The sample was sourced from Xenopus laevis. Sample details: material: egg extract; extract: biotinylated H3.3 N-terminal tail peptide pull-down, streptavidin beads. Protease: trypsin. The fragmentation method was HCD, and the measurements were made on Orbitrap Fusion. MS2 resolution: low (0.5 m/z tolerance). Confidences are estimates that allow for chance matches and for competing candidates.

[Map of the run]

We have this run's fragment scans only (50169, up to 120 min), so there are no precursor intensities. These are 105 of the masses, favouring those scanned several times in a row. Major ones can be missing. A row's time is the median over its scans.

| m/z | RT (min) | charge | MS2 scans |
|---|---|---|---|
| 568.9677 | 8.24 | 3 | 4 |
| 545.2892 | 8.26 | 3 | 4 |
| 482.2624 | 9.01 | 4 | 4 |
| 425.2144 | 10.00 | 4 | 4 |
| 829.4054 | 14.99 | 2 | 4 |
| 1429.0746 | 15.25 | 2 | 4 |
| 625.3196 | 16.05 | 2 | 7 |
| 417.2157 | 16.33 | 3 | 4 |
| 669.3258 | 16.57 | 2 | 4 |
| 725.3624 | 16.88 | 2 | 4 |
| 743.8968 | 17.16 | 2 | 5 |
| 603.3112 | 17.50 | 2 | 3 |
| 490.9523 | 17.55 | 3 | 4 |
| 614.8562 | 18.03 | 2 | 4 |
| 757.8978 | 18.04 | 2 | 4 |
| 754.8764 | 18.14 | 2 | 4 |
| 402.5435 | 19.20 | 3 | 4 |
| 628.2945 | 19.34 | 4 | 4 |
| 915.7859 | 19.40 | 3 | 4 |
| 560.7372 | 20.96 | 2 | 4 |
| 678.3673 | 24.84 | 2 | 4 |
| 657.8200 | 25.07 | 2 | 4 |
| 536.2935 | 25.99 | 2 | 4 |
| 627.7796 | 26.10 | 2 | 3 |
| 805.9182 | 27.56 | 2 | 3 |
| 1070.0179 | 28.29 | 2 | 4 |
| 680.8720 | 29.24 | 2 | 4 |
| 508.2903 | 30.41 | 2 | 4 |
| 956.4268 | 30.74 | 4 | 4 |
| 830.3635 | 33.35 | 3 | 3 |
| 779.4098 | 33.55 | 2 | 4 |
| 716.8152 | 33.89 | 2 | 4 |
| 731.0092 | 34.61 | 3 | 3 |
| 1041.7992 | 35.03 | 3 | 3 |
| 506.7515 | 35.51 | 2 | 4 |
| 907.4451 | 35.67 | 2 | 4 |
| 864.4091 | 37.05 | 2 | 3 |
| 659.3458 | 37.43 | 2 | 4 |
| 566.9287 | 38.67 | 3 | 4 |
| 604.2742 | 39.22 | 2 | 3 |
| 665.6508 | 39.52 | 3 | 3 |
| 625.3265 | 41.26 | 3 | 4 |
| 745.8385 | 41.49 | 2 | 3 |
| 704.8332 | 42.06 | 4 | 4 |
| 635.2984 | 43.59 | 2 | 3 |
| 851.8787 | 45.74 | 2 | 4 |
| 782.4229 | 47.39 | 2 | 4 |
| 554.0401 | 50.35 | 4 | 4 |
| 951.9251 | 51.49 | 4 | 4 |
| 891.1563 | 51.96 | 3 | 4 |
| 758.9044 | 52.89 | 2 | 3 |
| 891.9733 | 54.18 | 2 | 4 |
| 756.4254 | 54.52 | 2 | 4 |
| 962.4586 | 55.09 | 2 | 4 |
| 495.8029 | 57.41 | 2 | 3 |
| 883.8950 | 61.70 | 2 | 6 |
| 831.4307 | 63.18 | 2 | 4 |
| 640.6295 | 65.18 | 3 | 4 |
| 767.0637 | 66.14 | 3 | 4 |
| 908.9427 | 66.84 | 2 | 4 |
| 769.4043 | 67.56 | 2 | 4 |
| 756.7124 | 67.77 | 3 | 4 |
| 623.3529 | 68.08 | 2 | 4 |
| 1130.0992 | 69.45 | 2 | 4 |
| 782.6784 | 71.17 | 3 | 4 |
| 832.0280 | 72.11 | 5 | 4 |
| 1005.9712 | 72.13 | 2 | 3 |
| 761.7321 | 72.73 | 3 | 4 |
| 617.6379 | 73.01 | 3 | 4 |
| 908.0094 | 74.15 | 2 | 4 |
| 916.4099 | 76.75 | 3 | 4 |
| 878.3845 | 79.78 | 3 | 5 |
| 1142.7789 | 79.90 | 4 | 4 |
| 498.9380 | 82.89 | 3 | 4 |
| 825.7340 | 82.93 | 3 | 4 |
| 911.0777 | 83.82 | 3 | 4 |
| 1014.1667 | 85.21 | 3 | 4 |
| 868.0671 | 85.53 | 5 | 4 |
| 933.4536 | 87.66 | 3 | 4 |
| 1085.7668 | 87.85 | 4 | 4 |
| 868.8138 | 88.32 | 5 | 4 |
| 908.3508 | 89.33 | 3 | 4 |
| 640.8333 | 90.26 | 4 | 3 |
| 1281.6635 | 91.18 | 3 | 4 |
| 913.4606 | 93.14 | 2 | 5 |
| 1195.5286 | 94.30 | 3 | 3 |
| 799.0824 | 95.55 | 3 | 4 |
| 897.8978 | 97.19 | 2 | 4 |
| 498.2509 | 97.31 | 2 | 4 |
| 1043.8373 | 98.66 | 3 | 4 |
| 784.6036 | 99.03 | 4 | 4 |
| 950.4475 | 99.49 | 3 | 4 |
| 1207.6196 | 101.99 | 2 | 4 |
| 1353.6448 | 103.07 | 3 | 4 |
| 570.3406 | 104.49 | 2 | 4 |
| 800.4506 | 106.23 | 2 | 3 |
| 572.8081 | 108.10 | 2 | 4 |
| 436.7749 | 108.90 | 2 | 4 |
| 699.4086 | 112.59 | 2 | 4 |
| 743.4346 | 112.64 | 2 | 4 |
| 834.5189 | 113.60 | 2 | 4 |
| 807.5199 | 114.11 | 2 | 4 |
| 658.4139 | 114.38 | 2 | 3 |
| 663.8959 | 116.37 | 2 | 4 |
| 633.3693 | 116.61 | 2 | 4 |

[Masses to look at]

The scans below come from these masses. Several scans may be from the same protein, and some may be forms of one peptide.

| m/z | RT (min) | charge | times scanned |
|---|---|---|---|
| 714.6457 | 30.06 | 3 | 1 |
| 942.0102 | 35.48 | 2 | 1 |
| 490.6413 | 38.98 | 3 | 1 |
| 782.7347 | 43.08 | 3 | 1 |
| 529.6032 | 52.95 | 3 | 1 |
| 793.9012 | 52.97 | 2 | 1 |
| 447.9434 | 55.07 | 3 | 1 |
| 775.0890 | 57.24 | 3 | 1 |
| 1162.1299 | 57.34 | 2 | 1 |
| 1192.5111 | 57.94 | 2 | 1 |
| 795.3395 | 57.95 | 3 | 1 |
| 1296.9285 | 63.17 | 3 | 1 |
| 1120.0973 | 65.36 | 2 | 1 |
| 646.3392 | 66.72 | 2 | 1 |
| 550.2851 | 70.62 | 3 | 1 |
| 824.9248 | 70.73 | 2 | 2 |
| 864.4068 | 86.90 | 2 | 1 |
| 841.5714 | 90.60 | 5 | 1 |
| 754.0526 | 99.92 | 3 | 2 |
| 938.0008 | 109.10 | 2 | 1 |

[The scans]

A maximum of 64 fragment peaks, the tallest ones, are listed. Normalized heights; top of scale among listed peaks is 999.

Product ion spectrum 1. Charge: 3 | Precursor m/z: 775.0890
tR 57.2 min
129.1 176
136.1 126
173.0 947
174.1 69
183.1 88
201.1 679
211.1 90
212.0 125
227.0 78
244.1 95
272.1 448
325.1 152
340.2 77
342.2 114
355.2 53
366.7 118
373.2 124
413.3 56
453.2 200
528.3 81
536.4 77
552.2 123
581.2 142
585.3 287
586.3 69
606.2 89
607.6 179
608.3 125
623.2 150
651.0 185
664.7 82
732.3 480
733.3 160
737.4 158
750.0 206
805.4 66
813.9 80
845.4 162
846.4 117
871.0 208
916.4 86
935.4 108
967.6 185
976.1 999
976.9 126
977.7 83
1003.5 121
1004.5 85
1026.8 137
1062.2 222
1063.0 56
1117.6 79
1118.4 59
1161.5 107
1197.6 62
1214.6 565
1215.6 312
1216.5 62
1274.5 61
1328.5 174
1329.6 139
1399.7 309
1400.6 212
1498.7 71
Fragment annotation: 976.1 y19 2+, 173.0 a2, 201.1 b2, 1214.6 y12, 732.3 y7, 272.1 y2 or b3, 1215.6 y12 13C, 1399.7 y14, 585.3 y6, 1062.2 y21 2+, 1400.6 y14 13C, 871.0 y17 2+, 750.0 y15 2+, 453.2 y4-H2O or b5-NH3, 651.0 y19 3+, 1328.5 y13, 845.4 y8, 733.3 y7 13C, 581.2 y17 3+, 1329.6 y13 13C, 1026.8 y20 2+ or b21 2+, 373.2 b4, 1003.5 y10, 366.7 y7 2+, 244.1 a3, 183.1 b2-H2O, 916.4 y9, 1004.5 y10 13C, 664.7 y13 2+, 528.3 y5, 813.9 y16 2+, 1117.6 y11, 1498.7 y15, 586.3 y6 13C, 1197.6 y12-NH3, 1118.4 y11 13C, 413.3 b8 2+, 355.2 b4-H2O
Ranking:
* TVATPLNQVANPNSAIFGGAKPR - 0.99

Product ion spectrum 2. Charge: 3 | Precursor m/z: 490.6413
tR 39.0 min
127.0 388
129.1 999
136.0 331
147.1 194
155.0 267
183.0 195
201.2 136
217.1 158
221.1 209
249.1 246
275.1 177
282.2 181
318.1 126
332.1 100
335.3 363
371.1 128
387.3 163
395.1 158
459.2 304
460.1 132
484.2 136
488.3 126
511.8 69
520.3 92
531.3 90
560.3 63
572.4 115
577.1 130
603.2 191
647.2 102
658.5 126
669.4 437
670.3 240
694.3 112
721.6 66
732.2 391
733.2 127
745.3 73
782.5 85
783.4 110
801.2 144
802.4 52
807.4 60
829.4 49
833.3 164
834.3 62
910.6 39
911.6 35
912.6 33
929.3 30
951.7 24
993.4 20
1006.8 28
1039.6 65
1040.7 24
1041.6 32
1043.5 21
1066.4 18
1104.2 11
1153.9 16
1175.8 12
Fragment annotation: 129.1 y1-H2O, 669.4 y6, 127.0 a2, 335.3 y6 2+, 136.0 imm Y, 459.2 y4, 155.0 b2, 670.3 y6 13C, 147.1 y1, 275.1 y2, 801.2 b7, 577.1 y10 2+, 371.1 y3-NH3, 658.5 y11 2+, 318.1 b3, 572.4 y5, 520.3 y9 2+, 782.5 y7, 1039.6 y9, 560.3 b5, 802.4 b7 13C, 910.6 y8, 1040.7 y9 13C
Ranking:
* GPYLEKLPIALKK - 0.99

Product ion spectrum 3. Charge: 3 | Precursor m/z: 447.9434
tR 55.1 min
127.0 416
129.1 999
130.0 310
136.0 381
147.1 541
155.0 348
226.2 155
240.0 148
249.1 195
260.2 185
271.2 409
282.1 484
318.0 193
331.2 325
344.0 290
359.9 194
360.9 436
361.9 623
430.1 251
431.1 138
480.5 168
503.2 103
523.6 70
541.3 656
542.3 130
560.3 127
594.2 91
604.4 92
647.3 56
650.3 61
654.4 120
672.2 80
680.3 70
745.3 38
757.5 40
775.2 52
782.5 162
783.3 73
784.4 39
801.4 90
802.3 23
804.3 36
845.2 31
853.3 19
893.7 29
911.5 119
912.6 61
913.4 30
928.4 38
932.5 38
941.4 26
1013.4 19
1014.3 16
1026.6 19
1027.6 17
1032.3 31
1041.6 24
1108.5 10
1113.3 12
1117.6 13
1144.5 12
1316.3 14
Compared with scan 2, the neutral mass is about 128.09 Da lighter. Shared peaks include that scan's b2, b3, b5, b7 and y1. Moved by the same mass, divided by the ion's charge: that scan's y4 to 331.2 (y3 here), y6 to 541.3 (y5 here), y6 2+ to 271.2 (y5 2+ here), y7 to 654.4 (y6 here), y8 to 782.5 (y7 here).
Fragment annotation: 129.1 y1-H2O, 541.3 y5, 147.1 y1, 127.0 a2, 271.2 y5 2+, 136.0 imm Y, 155.0 b2, 331.2 y3, 318.0 b3, 260.2 y2, 782.5 y7, 542.3 y5 13C, 560.3 b5, 654.4 y6, 911.5 y8, 594.2 y10 2+, 801.4 b7, 783.3 y7 13C, 912.6 y8 13C, 802.3 b7 13C
Ranking:
* GPYLEKLPIALK - 0.99

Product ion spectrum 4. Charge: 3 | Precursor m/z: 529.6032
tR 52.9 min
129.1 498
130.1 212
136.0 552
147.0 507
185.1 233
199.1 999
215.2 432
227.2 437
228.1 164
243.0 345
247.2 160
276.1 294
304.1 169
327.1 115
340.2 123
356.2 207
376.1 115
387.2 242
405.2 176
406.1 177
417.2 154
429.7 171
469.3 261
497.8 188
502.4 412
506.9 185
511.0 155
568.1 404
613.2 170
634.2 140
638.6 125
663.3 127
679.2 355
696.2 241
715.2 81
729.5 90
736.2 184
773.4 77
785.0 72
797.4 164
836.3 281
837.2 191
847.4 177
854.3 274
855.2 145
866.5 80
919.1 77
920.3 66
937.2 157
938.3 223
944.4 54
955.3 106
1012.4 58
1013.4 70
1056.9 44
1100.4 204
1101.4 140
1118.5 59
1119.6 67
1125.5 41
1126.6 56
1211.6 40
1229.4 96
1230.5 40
Fragment annotation: 199.1 a2, 136.0 imm Y, 147.0 y1, 129.1 y1-H2O, 227.2 b2, 568.1 y4, 679.2 y5-NH3, 276.1 y2, 854.3 y7, 469.3 b4, 696.2 y5, 405.2 y3, 797.4 y6, 855.2 y7 13C, 340.2 b3, 955.3 y8, 1118.5 y9
Ranking:
* LLLEYTGTQYEEK - 0.99

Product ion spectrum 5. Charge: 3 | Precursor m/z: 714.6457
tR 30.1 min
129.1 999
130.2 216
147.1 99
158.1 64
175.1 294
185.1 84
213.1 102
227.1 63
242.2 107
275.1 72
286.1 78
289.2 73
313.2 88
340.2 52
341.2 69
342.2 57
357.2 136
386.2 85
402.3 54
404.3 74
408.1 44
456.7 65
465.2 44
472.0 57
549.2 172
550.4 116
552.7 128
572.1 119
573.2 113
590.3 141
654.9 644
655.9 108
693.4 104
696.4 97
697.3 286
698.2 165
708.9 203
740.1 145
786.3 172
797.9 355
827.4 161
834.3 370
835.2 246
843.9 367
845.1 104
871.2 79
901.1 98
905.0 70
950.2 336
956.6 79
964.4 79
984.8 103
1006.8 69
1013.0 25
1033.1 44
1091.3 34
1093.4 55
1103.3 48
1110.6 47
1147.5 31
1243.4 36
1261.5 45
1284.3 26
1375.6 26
Fragment annotation: 654.9 y12 2+, 834.3 b8, 175.1 y1, 835.2 b8 13C, 708.9 prec-H2O 3+, 786.3 y14 2+, 549.2 y5, 740.1 b14 2+, 572.1 b6, 984.8 b19 2+, 901.1 y16 2+, 289.2 y3, 275.1 y5 2+, 402.3 y4, 408.1 y11 3+
Ranking:
* GGARDDFDSGNRDDDFLGGR - 0.90

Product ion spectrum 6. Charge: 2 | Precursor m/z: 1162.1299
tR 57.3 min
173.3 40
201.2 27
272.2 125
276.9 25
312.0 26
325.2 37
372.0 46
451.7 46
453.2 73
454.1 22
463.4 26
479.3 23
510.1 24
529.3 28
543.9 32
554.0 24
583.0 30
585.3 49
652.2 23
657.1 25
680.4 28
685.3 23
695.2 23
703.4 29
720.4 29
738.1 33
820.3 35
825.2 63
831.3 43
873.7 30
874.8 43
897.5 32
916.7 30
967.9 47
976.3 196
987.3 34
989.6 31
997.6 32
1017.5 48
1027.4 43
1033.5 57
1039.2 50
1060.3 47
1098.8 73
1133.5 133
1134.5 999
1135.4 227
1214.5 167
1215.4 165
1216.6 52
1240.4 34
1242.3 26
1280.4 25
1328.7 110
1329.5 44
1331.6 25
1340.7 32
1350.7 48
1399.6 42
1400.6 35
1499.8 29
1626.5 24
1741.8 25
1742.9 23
Same neutral mass as scan 1, at another charge and at about the same time. Shared peaks include that scan's b2, y6, y12, y13 and y19 2+.
Fragment annotation: 976.3 y19 2+, 1214.5 y12, 272.2 y2 or b3, 1328.7 y13, 825.2 b8, 585.3 y6, 173.3 a2, 680.4 b7-NH3, 201.2 b2
Ranking:
* TVATPLNQVANPNSAIFGGAKPR - 0.99

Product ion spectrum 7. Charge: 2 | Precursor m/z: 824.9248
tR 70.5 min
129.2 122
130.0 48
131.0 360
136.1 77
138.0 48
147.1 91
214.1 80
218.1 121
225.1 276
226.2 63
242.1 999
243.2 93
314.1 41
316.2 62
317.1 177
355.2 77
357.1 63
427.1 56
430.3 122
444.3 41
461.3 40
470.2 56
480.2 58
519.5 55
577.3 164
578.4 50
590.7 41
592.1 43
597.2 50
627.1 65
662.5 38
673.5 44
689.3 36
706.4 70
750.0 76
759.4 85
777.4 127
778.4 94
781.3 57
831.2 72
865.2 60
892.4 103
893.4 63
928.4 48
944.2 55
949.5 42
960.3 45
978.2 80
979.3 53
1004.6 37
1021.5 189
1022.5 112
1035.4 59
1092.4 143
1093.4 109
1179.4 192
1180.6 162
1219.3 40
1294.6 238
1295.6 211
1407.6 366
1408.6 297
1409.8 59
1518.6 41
Fragment annotation: 242.1 b2, 1407.6 y13, 1408.6 y13 13C, 225.1 b2-NH3, 1294.6 y12, 1295.6 y12 13C, 1179.4 y11, 1021.5 y9, 317.1 y3, 577.3 y5, 1180.6 y11 13C, 1092.4 y10, 777.4 y7, 129.2 y1-H2O, 430.3 y4, 218.1 y2, 1022.5 y9 13C, 1093.4 y10 13C, 892.4 y8, 147.1 y1, 759.4 y7-H2O or y14-H2O 2+, 214.1 a2, 355.2 b3, 706.4 y6, 893.4 y8 13C, 470.2 b4, 578.4 y5 13C, 1518.6 y14-NH3, 1004.6 y9-NH3, 689.3 y6-NH3
Ranking:
* LQLDSAEDAEFIVAK - 0.99

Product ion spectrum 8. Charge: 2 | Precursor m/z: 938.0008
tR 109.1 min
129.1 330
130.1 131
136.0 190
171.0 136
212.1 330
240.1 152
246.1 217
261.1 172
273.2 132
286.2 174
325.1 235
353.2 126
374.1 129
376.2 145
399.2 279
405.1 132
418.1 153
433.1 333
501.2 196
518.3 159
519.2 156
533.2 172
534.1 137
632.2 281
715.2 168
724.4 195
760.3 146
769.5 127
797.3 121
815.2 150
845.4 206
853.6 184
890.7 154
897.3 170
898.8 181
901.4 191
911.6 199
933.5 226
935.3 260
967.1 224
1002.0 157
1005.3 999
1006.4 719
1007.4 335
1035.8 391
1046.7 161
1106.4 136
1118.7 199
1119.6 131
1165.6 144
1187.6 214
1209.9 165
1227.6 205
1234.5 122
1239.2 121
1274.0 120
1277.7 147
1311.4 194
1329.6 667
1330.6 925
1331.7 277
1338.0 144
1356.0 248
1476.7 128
Fragment annotation: 1005.3 y9, 1006.4 y9 13C, 1329.6 y12, 129.1 y1-H2O, 632.2 y6, 399.2 b4, 246.1 y2, 1118.7 y10, 136.0 imm Y, 533.2 y5, 518.3 a5, 418.1 y4, 171.0 b2, 1119.6 y10 13C, 1476.7 y13
Ranking:
* LGLDFPNLPYLVDGDVK - 0.99

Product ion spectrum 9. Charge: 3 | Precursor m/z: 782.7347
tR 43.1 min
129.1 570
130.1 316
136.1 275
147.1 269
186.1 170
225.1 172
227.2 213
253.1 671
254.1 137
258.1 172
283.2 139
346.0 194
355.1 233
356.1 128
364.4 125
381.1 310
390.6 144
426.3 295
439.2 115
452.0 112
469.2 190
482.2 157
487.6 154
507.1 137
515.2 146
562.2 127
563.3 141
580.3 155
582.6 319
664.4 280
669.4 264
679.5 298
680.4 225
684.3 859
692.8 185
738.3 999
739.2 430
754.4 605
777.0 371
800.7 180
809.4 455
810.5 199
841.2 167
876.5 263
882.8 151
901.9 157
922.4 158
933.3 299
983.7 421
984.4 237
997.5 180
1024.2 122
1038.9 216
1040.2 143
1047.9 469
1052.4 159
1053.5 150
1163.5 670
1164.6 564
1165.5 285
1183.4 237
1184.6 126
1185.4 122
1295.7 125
Fragment annotation: 738.3 y7, 253.1 b2, 1163.5 y11, 1164.6 y11 13C, 1047.9 y19 2+, 809.4 y8, 739.2 y7 13C, 983.7 y18 2+, 582.6 y11 2+, 381.1 b3, 933.3 y17 2+, 876.5 y16 2+, 1183.4 b10, 810.5 y8 13C, 469.2 y9 2+ or y13-H2O 3+, 225.1 a2, 1052.4 b9, 482.2 b4, 1184.6 b10 13C
Ranking:
* DHQTLSIQEMPEKAPAGQLPR - 0.99

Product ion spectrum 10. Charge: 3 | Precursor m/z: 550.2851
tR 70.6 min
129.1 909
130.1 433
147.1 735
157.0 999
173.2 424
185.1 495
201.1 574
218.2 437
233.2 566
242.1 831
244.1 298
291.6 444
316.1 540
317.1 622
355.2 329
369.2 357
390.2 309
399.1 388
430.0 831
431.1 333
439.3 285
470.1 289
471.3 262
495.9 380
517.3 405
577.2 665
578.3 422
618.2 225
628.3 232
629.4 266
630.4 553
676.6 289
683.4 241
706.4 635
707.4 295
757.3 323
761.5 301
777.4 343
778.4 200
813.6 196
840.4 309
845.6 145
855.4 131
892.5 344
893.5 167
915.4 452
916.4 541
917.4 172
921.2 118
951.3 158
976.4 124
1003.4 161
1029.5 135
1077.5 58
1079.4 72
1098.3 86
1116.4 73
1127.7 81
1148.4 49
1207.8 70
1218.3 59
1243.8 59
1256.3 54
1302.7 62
The same neutral mass as scan 7, at another charge and at about the same time. The peaks in common include that scan's b3, y1, y2, y3, y5, y6, y7 and y8.
Fragment annotation: 129.1 y1-H2O, 242.1 b2, 147.1 y1, 577.2 y5, 706.4 y6, 317.1 y3, 218.2 y2, 892.5 y8, 777.4 y7, 355.2 b3, 757.3 b7, 707.4 y6 13C, 628.3 b6, 778.4 y7 13C, 893.5 y8 13C, 1003.4 y9-H2O
Ranking:
* LQLDSAEDAEFIVAK - 0.99

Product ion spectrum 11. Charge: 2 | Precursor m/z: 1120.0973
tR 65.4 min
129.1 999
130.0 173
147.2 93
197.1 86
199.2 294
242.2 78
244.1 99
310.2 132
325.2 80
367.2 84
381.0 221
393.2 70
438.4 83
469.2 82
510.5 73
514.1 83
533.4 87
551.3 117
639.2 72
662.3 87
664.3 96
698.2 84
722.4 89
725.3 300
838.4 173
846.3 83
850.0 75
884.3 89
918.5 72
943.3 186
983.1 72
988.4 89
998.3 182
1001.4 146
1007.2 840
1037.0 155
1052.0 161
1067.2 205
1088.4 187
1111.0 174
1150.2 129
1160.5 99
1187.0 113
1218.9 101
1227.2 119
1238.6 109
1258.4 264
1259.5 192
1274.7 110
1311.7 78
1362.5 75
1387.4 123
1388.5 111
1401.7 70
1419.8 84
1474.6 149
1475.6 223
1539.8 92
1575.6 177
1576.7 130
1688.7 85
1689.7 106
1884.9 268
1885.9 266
Fragment annotation: 129.1 y1-H2O, 1007.2 y18 2+, 725.3 y6, 199.2 a2, 1884.9 y17, 1885.9 y17 13C, 1258.4 y11, 381.0 y3, 1259.5 y11 13C, 1575.6 y14, 1111.0 prec-H2O 2+, 838.4 y7, 1474.6 y13, 1001.4 y8, 1576.7 y14 13C, 1387.4 y12, 551.3 b5, 1388.5 y12 13C, 1238.6 b12, 1689.7 y15 13C, 664.3 b6, 147.2 y1, 1688.7 y15, 1401.7 b13
Ranking:
* LIKPVLTSEAADYISQEYAK - 0.99

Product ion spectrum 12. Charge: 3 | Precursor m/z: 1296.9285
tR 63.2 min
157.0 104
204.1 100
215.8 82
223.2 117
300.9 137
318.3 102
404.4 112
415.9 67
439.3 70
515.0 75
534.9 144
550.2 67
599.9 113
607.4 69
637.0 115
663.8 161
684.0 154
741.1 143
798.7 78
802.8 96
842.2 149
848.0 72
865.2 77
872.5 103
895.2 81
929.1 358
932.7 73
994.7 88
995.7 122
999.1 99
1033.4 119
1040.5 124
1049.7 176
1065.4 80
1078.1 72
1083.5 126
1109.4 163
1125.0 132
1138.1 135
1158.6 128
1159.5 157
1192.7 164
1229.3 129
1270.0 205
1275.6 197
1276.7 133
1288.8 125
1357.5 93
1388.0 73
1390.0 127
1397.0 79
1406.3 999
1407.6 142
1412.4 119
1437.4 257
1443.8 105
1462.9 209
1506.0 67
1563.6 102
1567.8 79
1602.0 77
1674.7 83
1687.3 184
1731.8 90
Fragment annotation: 929.1 y16 2+, 1275.6 y22 2+, 1687.3 y29 2+, 842.2 y14 2+, 1407.6 b13-H2O, 1158.6 y20 2+, 157.0 a2, 1357.5 y23 2+, 994.7 y8-H2O, 1397.0 y24-H2O 2+, 550.2 y9 2+
Ranking:
* IADSQDDSMDPYSFSEQDSSLNENLSQSLRPQRK at M+1 - 0.90

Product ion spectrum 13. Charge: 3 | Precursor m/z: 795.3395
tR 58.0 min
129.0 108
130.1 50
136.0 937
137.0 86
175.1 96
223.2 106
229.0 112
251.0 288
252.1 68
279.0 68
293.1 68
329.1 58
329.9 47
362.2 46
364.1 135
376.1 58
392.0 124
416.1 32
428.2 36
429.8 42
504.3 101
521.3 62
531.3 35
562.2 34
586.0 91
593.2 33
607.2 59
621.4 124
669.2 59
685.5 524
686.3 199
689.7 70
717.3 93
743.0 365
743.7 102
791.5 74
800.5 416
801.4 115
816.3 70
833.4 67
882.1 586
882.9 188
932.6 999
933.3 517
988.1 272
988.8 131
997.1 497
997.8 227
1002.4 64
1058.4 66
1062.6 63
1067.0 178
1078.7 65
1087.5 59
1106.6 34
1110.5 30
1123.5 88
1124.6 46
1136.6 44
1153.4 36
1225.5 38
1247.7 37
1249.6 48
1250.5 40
Fragment annotation: 932.6 y17 2+, 136.0 imm Y, 882.1 y16 2+, 685.5 y13 2+, 997.1 y18 2+, 800.5 y15 2+, 743.0 y14 2+, 988.1 y18-H2O 2+, 364.1 a3, 392.0 b3, 621.4 y12 2+, 229.0 b2, 504.3 y10 2+, 175.1 y1, 586.0 y11 2+, 833.4 y8, 1078.7 y19 2+, 521.3 b4, 669.2 y7-NH3, 329.1 y3
Ranking:
* (ac)-ADYETYDDQAYSSFGGSRGPR - 0.99

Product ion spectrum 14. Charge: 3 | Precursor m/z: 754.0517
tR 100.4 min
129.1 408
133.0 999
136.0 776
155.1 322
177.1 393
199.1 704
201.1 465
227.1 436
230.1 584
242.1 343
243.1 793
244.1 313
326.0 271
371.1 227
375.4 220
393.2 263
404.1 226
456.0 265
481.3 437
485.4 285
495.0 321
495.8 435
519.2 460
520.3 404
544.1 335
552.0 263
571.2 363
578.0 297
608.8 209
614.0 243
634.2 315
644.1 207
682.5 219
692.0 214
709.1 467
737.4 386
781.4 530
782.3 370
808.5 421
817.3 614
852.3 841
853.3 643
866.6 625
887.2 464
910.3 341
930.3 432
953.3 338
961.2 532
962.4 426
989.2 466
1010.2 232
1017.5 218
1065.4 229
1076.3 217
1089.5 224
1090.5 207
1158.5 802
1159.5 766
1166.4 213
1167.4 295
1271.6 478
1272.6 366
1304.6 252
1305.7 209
Fragment annotation: 852.3 y8, 1158.5 b10, 817.3 b7, 781.4 y7, 1271.6 b11, 519.2 y5, 930.3 b8, 1272.6 b11 13C, 571.2 b5, 634.2 y6, 326.0 b3-NH3, 552.0 y10 2+
Ranking:
* SRVDLMDILDLHAFDSLSGR - 0.99

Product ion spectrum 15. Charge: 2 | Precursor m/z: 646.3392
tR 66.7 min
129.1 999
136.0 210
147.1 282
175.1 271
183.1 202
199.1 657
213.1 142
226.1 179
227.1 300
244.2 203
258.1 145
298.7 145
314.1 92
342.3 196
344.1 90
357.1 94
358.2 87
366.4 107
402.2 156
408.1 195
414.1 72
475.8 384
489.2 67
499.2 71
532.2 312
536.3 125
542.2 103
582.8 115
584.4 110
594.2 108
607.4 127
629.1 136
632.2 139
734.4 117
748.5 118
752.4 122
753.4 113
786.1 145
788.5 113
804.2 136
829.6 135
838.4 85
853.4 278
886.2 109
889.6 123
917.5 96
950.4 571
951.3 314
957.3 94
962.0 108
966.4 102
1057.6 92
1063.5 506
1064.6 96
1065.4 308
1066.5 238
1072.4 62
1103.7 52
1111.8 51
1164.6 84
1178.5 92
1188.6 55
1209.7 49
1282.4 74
Fragment annotation: 129.1 y1-H2O, 199.1 a2, 950.4 y8, 475.8 y8 2+, 951.3 y8 13C, 1065.4 y9, 227.1 b2, 147.1 y1, 853.4 y7, 1066.5 y9 13C, 342.3 b3, 408.1 y3, 536.3 y4, 752.4 y6, 314.1 a3, 1178.5 y10
Ranking:
* ILDPTCLQNFK - 0.99

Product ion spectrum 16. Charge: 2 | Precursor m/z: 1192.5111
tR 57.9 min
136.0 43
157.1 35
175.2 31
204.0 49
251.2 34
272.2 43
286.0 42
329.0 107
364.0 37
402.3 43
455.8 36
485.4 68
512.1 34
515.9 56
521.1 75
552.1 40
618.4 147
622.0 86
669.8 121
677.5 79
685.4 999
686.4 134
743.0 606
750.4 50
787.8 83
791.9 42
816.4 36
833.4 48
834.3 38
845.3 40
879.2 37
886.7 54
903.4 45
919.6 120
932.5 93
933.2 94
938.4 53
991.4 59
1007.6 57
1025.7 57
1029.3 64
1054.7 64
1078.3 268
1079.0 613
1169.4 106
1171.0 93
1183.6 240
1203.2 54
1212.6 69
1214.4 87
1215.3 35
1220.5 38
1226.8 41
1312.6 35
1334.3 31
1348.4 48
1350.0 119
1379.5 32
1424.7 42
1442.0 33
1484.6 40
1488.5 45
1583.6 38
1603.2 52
Same neutral mass as scan 13, in a different charge state and at about the same time. Shared peaks include that scan's b4, y1, y3, y8, y13 2+, y14 2+, y17 2+ and y19 2+.
Fragment annotation: 685.4 y13 2+, 743.0 y14 2+, 1078.3 y19 2+, 1183.6 prec-H2O 2+, 329.0 y3, 932.5 y17 2+, 1214.4 b10, 521.1 b4, 485.4 y4, 1007.6 y10, 833.4 y8, 903.4 y9-NH3, 272.2 y2, 136.0 imm Y, 1484.6 y14, 364.0 a3, 816.4 y8-NH3, 157.1 y1-H2O, 1215.3 b10 13C, 175.2 y1
Ranking:
* (ac)-ADYETYDDQAYSSFGGSRGPR - 0.99

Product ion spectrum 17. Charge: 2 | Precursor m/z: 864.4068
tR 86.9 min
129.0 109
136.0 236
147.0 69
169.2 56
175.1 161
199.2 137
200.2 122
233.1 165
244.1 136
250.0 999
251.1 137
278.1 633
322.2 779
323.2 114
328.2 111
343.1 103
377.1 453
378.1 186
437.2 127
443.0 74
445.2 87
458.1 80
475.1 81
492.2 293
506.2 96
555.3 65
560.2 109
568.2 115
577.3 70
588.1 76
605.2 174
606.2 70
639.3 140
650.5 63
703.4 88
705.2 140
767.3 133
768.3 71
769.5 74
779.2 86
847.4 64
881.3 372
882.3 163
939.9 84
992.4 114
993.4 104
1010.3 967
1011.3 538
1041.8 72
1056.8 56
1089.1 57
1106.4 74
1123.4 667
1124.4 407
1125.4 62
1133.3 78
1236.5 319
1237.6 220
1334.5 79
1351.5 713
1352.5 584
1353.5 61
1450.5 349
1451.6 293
Fragment annotation: 250.0 a2, 1010.3 y8, 322.2 y2, 1351.5 y11, 1123.4 y9, 278.1 b2, 1352.5 y11 13C, 1011.3 y8 13C, 377.1 b3, 1124.4 y9 13C, 881.3 y7, 1450.5 y12, 1236.5 y10, 1451.6 y12 13C, 492.2 b4, 136.0 imm Y, 1237.6 y10 13C, 605.2 b5, 882.3 y7 13C, 175.1 y1, 639.3 y5, 767.3 y6, 437.2 y3, 568.2 y4, 992.4 y8-H2O, 475.1 b4-NH3, 1334.5 y11-NH3, 588.1 b5-NH3, 1106.4 y9-NH3, 768.3 y6 13C, 606.2 b5 13C, 577.3 a5, 847.4 b7
Ranking:
* NYVDLIENQAMDFR - 0.99

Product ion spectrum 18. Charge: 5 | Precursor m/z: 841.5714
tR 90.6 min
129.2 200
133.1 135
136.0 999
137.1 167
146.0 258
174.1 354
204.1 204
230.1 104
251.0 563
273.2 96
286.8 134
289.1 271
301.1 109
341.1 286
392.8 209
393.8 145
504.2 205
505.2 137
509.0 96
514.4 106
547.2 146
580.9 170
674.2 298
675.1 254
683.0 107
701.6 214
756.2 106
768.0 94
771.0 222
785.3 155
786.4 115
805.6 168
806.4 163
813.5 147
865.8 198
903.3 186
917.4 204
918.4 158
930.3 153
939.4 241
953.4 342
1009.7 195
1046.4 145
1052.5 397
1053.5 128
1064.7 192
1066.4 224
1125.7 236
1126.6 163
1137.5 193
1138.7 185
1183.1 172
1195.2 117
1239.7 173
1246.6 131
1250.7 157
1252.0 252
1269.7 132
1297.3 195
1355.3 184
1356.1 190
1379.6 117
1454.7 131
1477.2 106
Fragment annotation: 136.0 imm Y, 174.1 b1, 674.2 y6, 341.1 y3, 289.1 b2, 146.0 a1, 939.4 b16 2+, 504.2 y4, 204.1 y2, 917.4 y8, 580.9 y10 2+, 785.3 y7-NH3, 509.0 b4
Ranking:
* (ac)-MDYGGGFEDHELREAQREYLDFLDDDQDQGLYHGK - 0.90

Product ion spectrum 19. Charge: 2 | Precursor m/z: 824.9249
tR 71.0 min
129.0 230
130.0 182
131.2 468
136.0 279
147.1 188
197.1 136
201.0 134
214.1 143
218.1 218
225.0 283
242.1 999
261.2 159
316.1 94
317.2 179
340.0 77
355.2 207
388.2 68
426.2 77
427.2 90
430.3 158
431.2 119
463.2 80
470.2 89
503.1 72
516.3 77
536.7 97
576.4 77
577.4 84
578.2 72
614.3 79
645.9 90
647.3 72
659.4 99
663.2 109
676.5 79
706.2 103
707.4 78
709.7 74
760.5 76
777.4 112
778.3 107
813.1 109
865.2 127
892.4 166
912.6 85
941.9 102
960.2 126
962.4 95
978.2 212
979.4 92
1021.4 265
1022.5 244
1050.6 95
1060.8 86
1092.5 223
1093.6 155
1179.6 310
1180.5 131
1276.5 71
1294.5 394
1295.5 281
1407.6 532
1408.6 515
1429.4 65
Same precursor as scan 7. Recurring here: that scan's y6, y7, y8, y9, y10, y11, y12 and y13.
Fragment annotation: 242.1 b2, 1407.6 y13, 1408.6 y13 13C, 1294.5 y12, 1179.6 y11, 225.0 b2-NH3, 1295.5 y12 13C, 1021.4 y9, 129.0 y1-H2O, 1092.5 y10, 218.1 y2, 355.2 b3, 147.1 y1, 317.2 y3, 892.4 y8, 430.3 y4, 1093.6 y10 13C, 214.1 a2, 201.0 y2-NH3, 1180.5 y11 13C, 777.4 y7, 706.2 y6, 470.2 b4, 577.4 y5, 1276.5 y12-H2O
Ranking:
* LQLDSAEDAEFIVAK - 0.99

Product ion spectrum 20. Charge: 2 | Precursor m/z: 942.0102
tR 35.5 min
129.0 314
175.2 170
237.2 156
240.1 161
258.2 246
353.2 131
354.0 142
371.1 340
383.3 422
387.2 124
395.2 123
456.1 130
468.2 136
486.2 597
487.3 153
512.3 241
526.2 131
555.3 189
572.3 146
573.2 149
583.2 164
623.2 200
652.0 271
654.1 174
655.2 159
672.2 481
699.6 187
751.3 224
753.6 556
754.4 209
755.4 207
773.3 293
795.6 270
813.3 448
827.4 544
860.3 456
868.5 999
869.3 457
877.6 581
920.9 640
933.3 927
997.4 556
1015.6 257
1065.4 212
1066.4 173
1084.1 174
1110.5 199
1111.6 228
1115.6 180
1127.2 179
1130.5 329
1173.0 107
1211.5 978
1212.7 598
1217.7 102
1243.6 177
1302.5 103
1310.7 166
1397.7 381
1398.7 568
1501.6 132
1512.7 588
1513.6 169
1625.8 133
Fragment annotation: 868.5 y7, 1211.5 y10, 933.3 prec-H2O 2+, 1212.7 y10 13C, 486.2 b4, 1512.7 y13, 753.6 y6, 997.4 y8, 672.2 b6, 869.3 y7 13C, 813.3 y14 2+, 383.3 y3, 1397.7 y12, 371.1 b3, 1130.5 b10, 129.0 y1-H2O, 773.3 b7, 1015.6 b9, 258.2 b2, 512.3 y4, 754.4 y6 13C, 623.2 y5-NH3, 1110.5 y9, 555.3 b5-H2O, 699.6 y12 2+, 1243.6 b11, 654.1 b6-H2O, 1513.6 y13 13C, 1310.7 y11, 240.1 b2-H2O, 487.3 b4 13C, 573.2 b5, 354.0 b3-NH3, 468.2 b4-H2O, 1625.8 y14, 353.2 b3-H2O
Ranking:
* KELDSVTLEDIKEHVK - 0.99

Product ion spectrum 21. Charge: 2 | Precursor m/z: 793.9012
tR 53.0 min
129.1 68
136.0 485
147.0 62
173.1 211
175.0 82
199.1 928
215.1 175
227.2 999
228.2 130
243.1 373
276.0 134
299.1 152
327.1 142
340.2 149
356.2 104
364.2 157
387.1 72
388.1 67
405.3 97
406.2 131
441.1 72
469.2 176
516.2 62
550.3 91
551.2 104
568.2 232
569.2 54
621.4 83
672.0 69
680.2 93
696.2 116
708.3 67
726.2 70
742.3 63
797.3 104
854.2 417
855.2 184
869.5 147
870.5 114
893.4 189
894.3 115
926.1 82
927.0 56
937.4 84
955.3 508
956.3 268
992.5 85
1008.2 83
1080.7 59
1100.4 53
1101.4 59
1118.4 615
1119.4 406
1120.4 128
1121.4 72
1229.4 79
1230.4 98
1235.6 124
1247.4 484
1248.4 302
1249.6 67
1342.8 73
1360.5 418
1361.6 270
The same neutral mass as scan 4, at another charge and at about the same time. The peaks in common include scan 4's y1, y2, y4, y5, y6, y7, y8 and y9.
Fragment annotation: 227.2 b2, 199.1 a2, 1118.4 y9, 955.3 y8, 136.0 imm Y, 1247.4 y10, 1360.5 y11, 854.2 y7, 1119.4 y9 13C, 1248.4 y10 13C, 1361.6 y11 13C, 956.3 y8 13C, 568.2 y4, 855.2 y7 13C, 469.2 b4, 340.2 b3, 276.0 y2, 696.2 y5, 797.3 y6, 1230.4 y10-NH3, 937.4 y8-H2O, 1229.4 y10-H2O, 387.1 y3-H2O, 441.1 a4, 129.1 y1-H2O, 147.0 y1, 1101.4 y9-NH3, 569.2 y4 13C, 1100.4 y9-H2O
Ranking:
* LLLEYTGTQYEEK - 0.99

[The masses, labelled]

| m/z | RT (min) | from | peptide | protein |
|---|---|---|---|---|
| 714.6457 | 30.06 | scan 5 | GGARDDFDSGNRDDDFLGGR | eif4h.S |
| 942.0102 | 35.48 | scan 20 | KELDSVTLEDIKEHVK | 26S proteasome non-ATPase regulatory subunit 3 (A0A974H2J6) |
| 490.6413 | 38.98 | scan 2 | GPYLEKLPIALKK | gstm1.S |
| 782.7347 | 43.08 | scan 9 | DHQTLSIQEMPEKAPAGQLPR | mmcm3 |
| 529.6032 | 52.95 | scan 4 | LLLEYTGTQYEEK | gstm1.S |
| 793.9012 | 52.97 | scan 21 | LLLEYTGTQYEEK | gstm1.S |
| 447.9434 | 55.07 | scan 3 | GPYLEKLPIALK | gstm1.S |
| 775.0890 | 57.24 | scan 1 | TVATPLNQVANPNSAIFGGAKPR | eif4h.S |
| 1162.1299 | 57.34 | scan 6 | TVATPLNQVANPNSAIFGGAKPR | eif4h.S |
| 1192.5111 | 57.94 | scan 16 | (ac)-ADYETYDDQAYSSFGGSRGPR | eif4h.S |
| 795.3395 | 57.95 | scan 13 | (ac)-ADYETYDDQAYSSFGGSRGPR | eif4h.S |
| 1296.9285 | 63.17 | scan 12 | IADSQDDSMDPYSFSEQDSSLNENLSQSLRPQRK at M+1 | mmcm3 |
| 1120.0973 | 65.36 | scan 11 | LIKPVLTSEAADYISQEYAK | mmcm3 |
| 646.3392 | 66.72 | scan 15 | ILDPTCLQNFK | gstm1.S |
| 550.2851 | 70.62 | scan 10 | LQLDSAEDAEFIVAK | 26S proteasome non-ATPase regulatory subunit 3 (A0A974H2J6) |
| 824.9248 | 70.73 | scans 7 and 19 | LQLDSAEDAEFIVAK | 26S proteasome non-ATPase regulatory subunit 3 (A0A974H2J6) |
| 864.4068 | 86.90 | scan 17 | NYVDLIENQAMDFR | gstm1.S |
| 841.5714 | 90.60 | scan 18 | (ac)-MDYGGGFEDHELREAQREYLDFLDDDQDQGLYHGK | mmcm3 |
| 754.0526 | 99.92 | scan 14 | SRVDLMDILDLHAFDSLSGR | CobW C-terminal domain-containing protein (A0A974E0K7) |
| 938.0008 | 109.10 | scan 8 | LGLDFPNLPYLVDGDVK | gstm1.S |

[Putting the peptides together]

- Scans 1, 5, 6, 13 and 16: 3 peptides of Eukaryotic translation initiation factor 4H (eif4h.S, Q6PAA5). These scans cover residues 2-22, 146-165 and 219-241 of its 250 residues.
- Scans 2, 3, 4, 8, 15, 17 and 21: 6 peptides of Glutathione S-transferase (gstm1.S, Q7SZ23). These scans cover residues 19-31, 53-69, 95-108, 125-137 and 169-179 of its 219 residues.
- Scans 7, 10, 19 and 20: 2 peptides of 26S proteasome non-ATPase regulatory subunit 3 (XELAEV_18043155mg, A0A974H2J6). These scans cover residues 78-93 and 439-453 of its 547 residues.
- Scans 9, 11, 12 and 18: 4 peptides of Maternal DNA replication licensing factor mcm3 (mmcm3, P49739). These scans cover residues 1-35, 195-215, 577-596 and 694-727 of its 807 residues.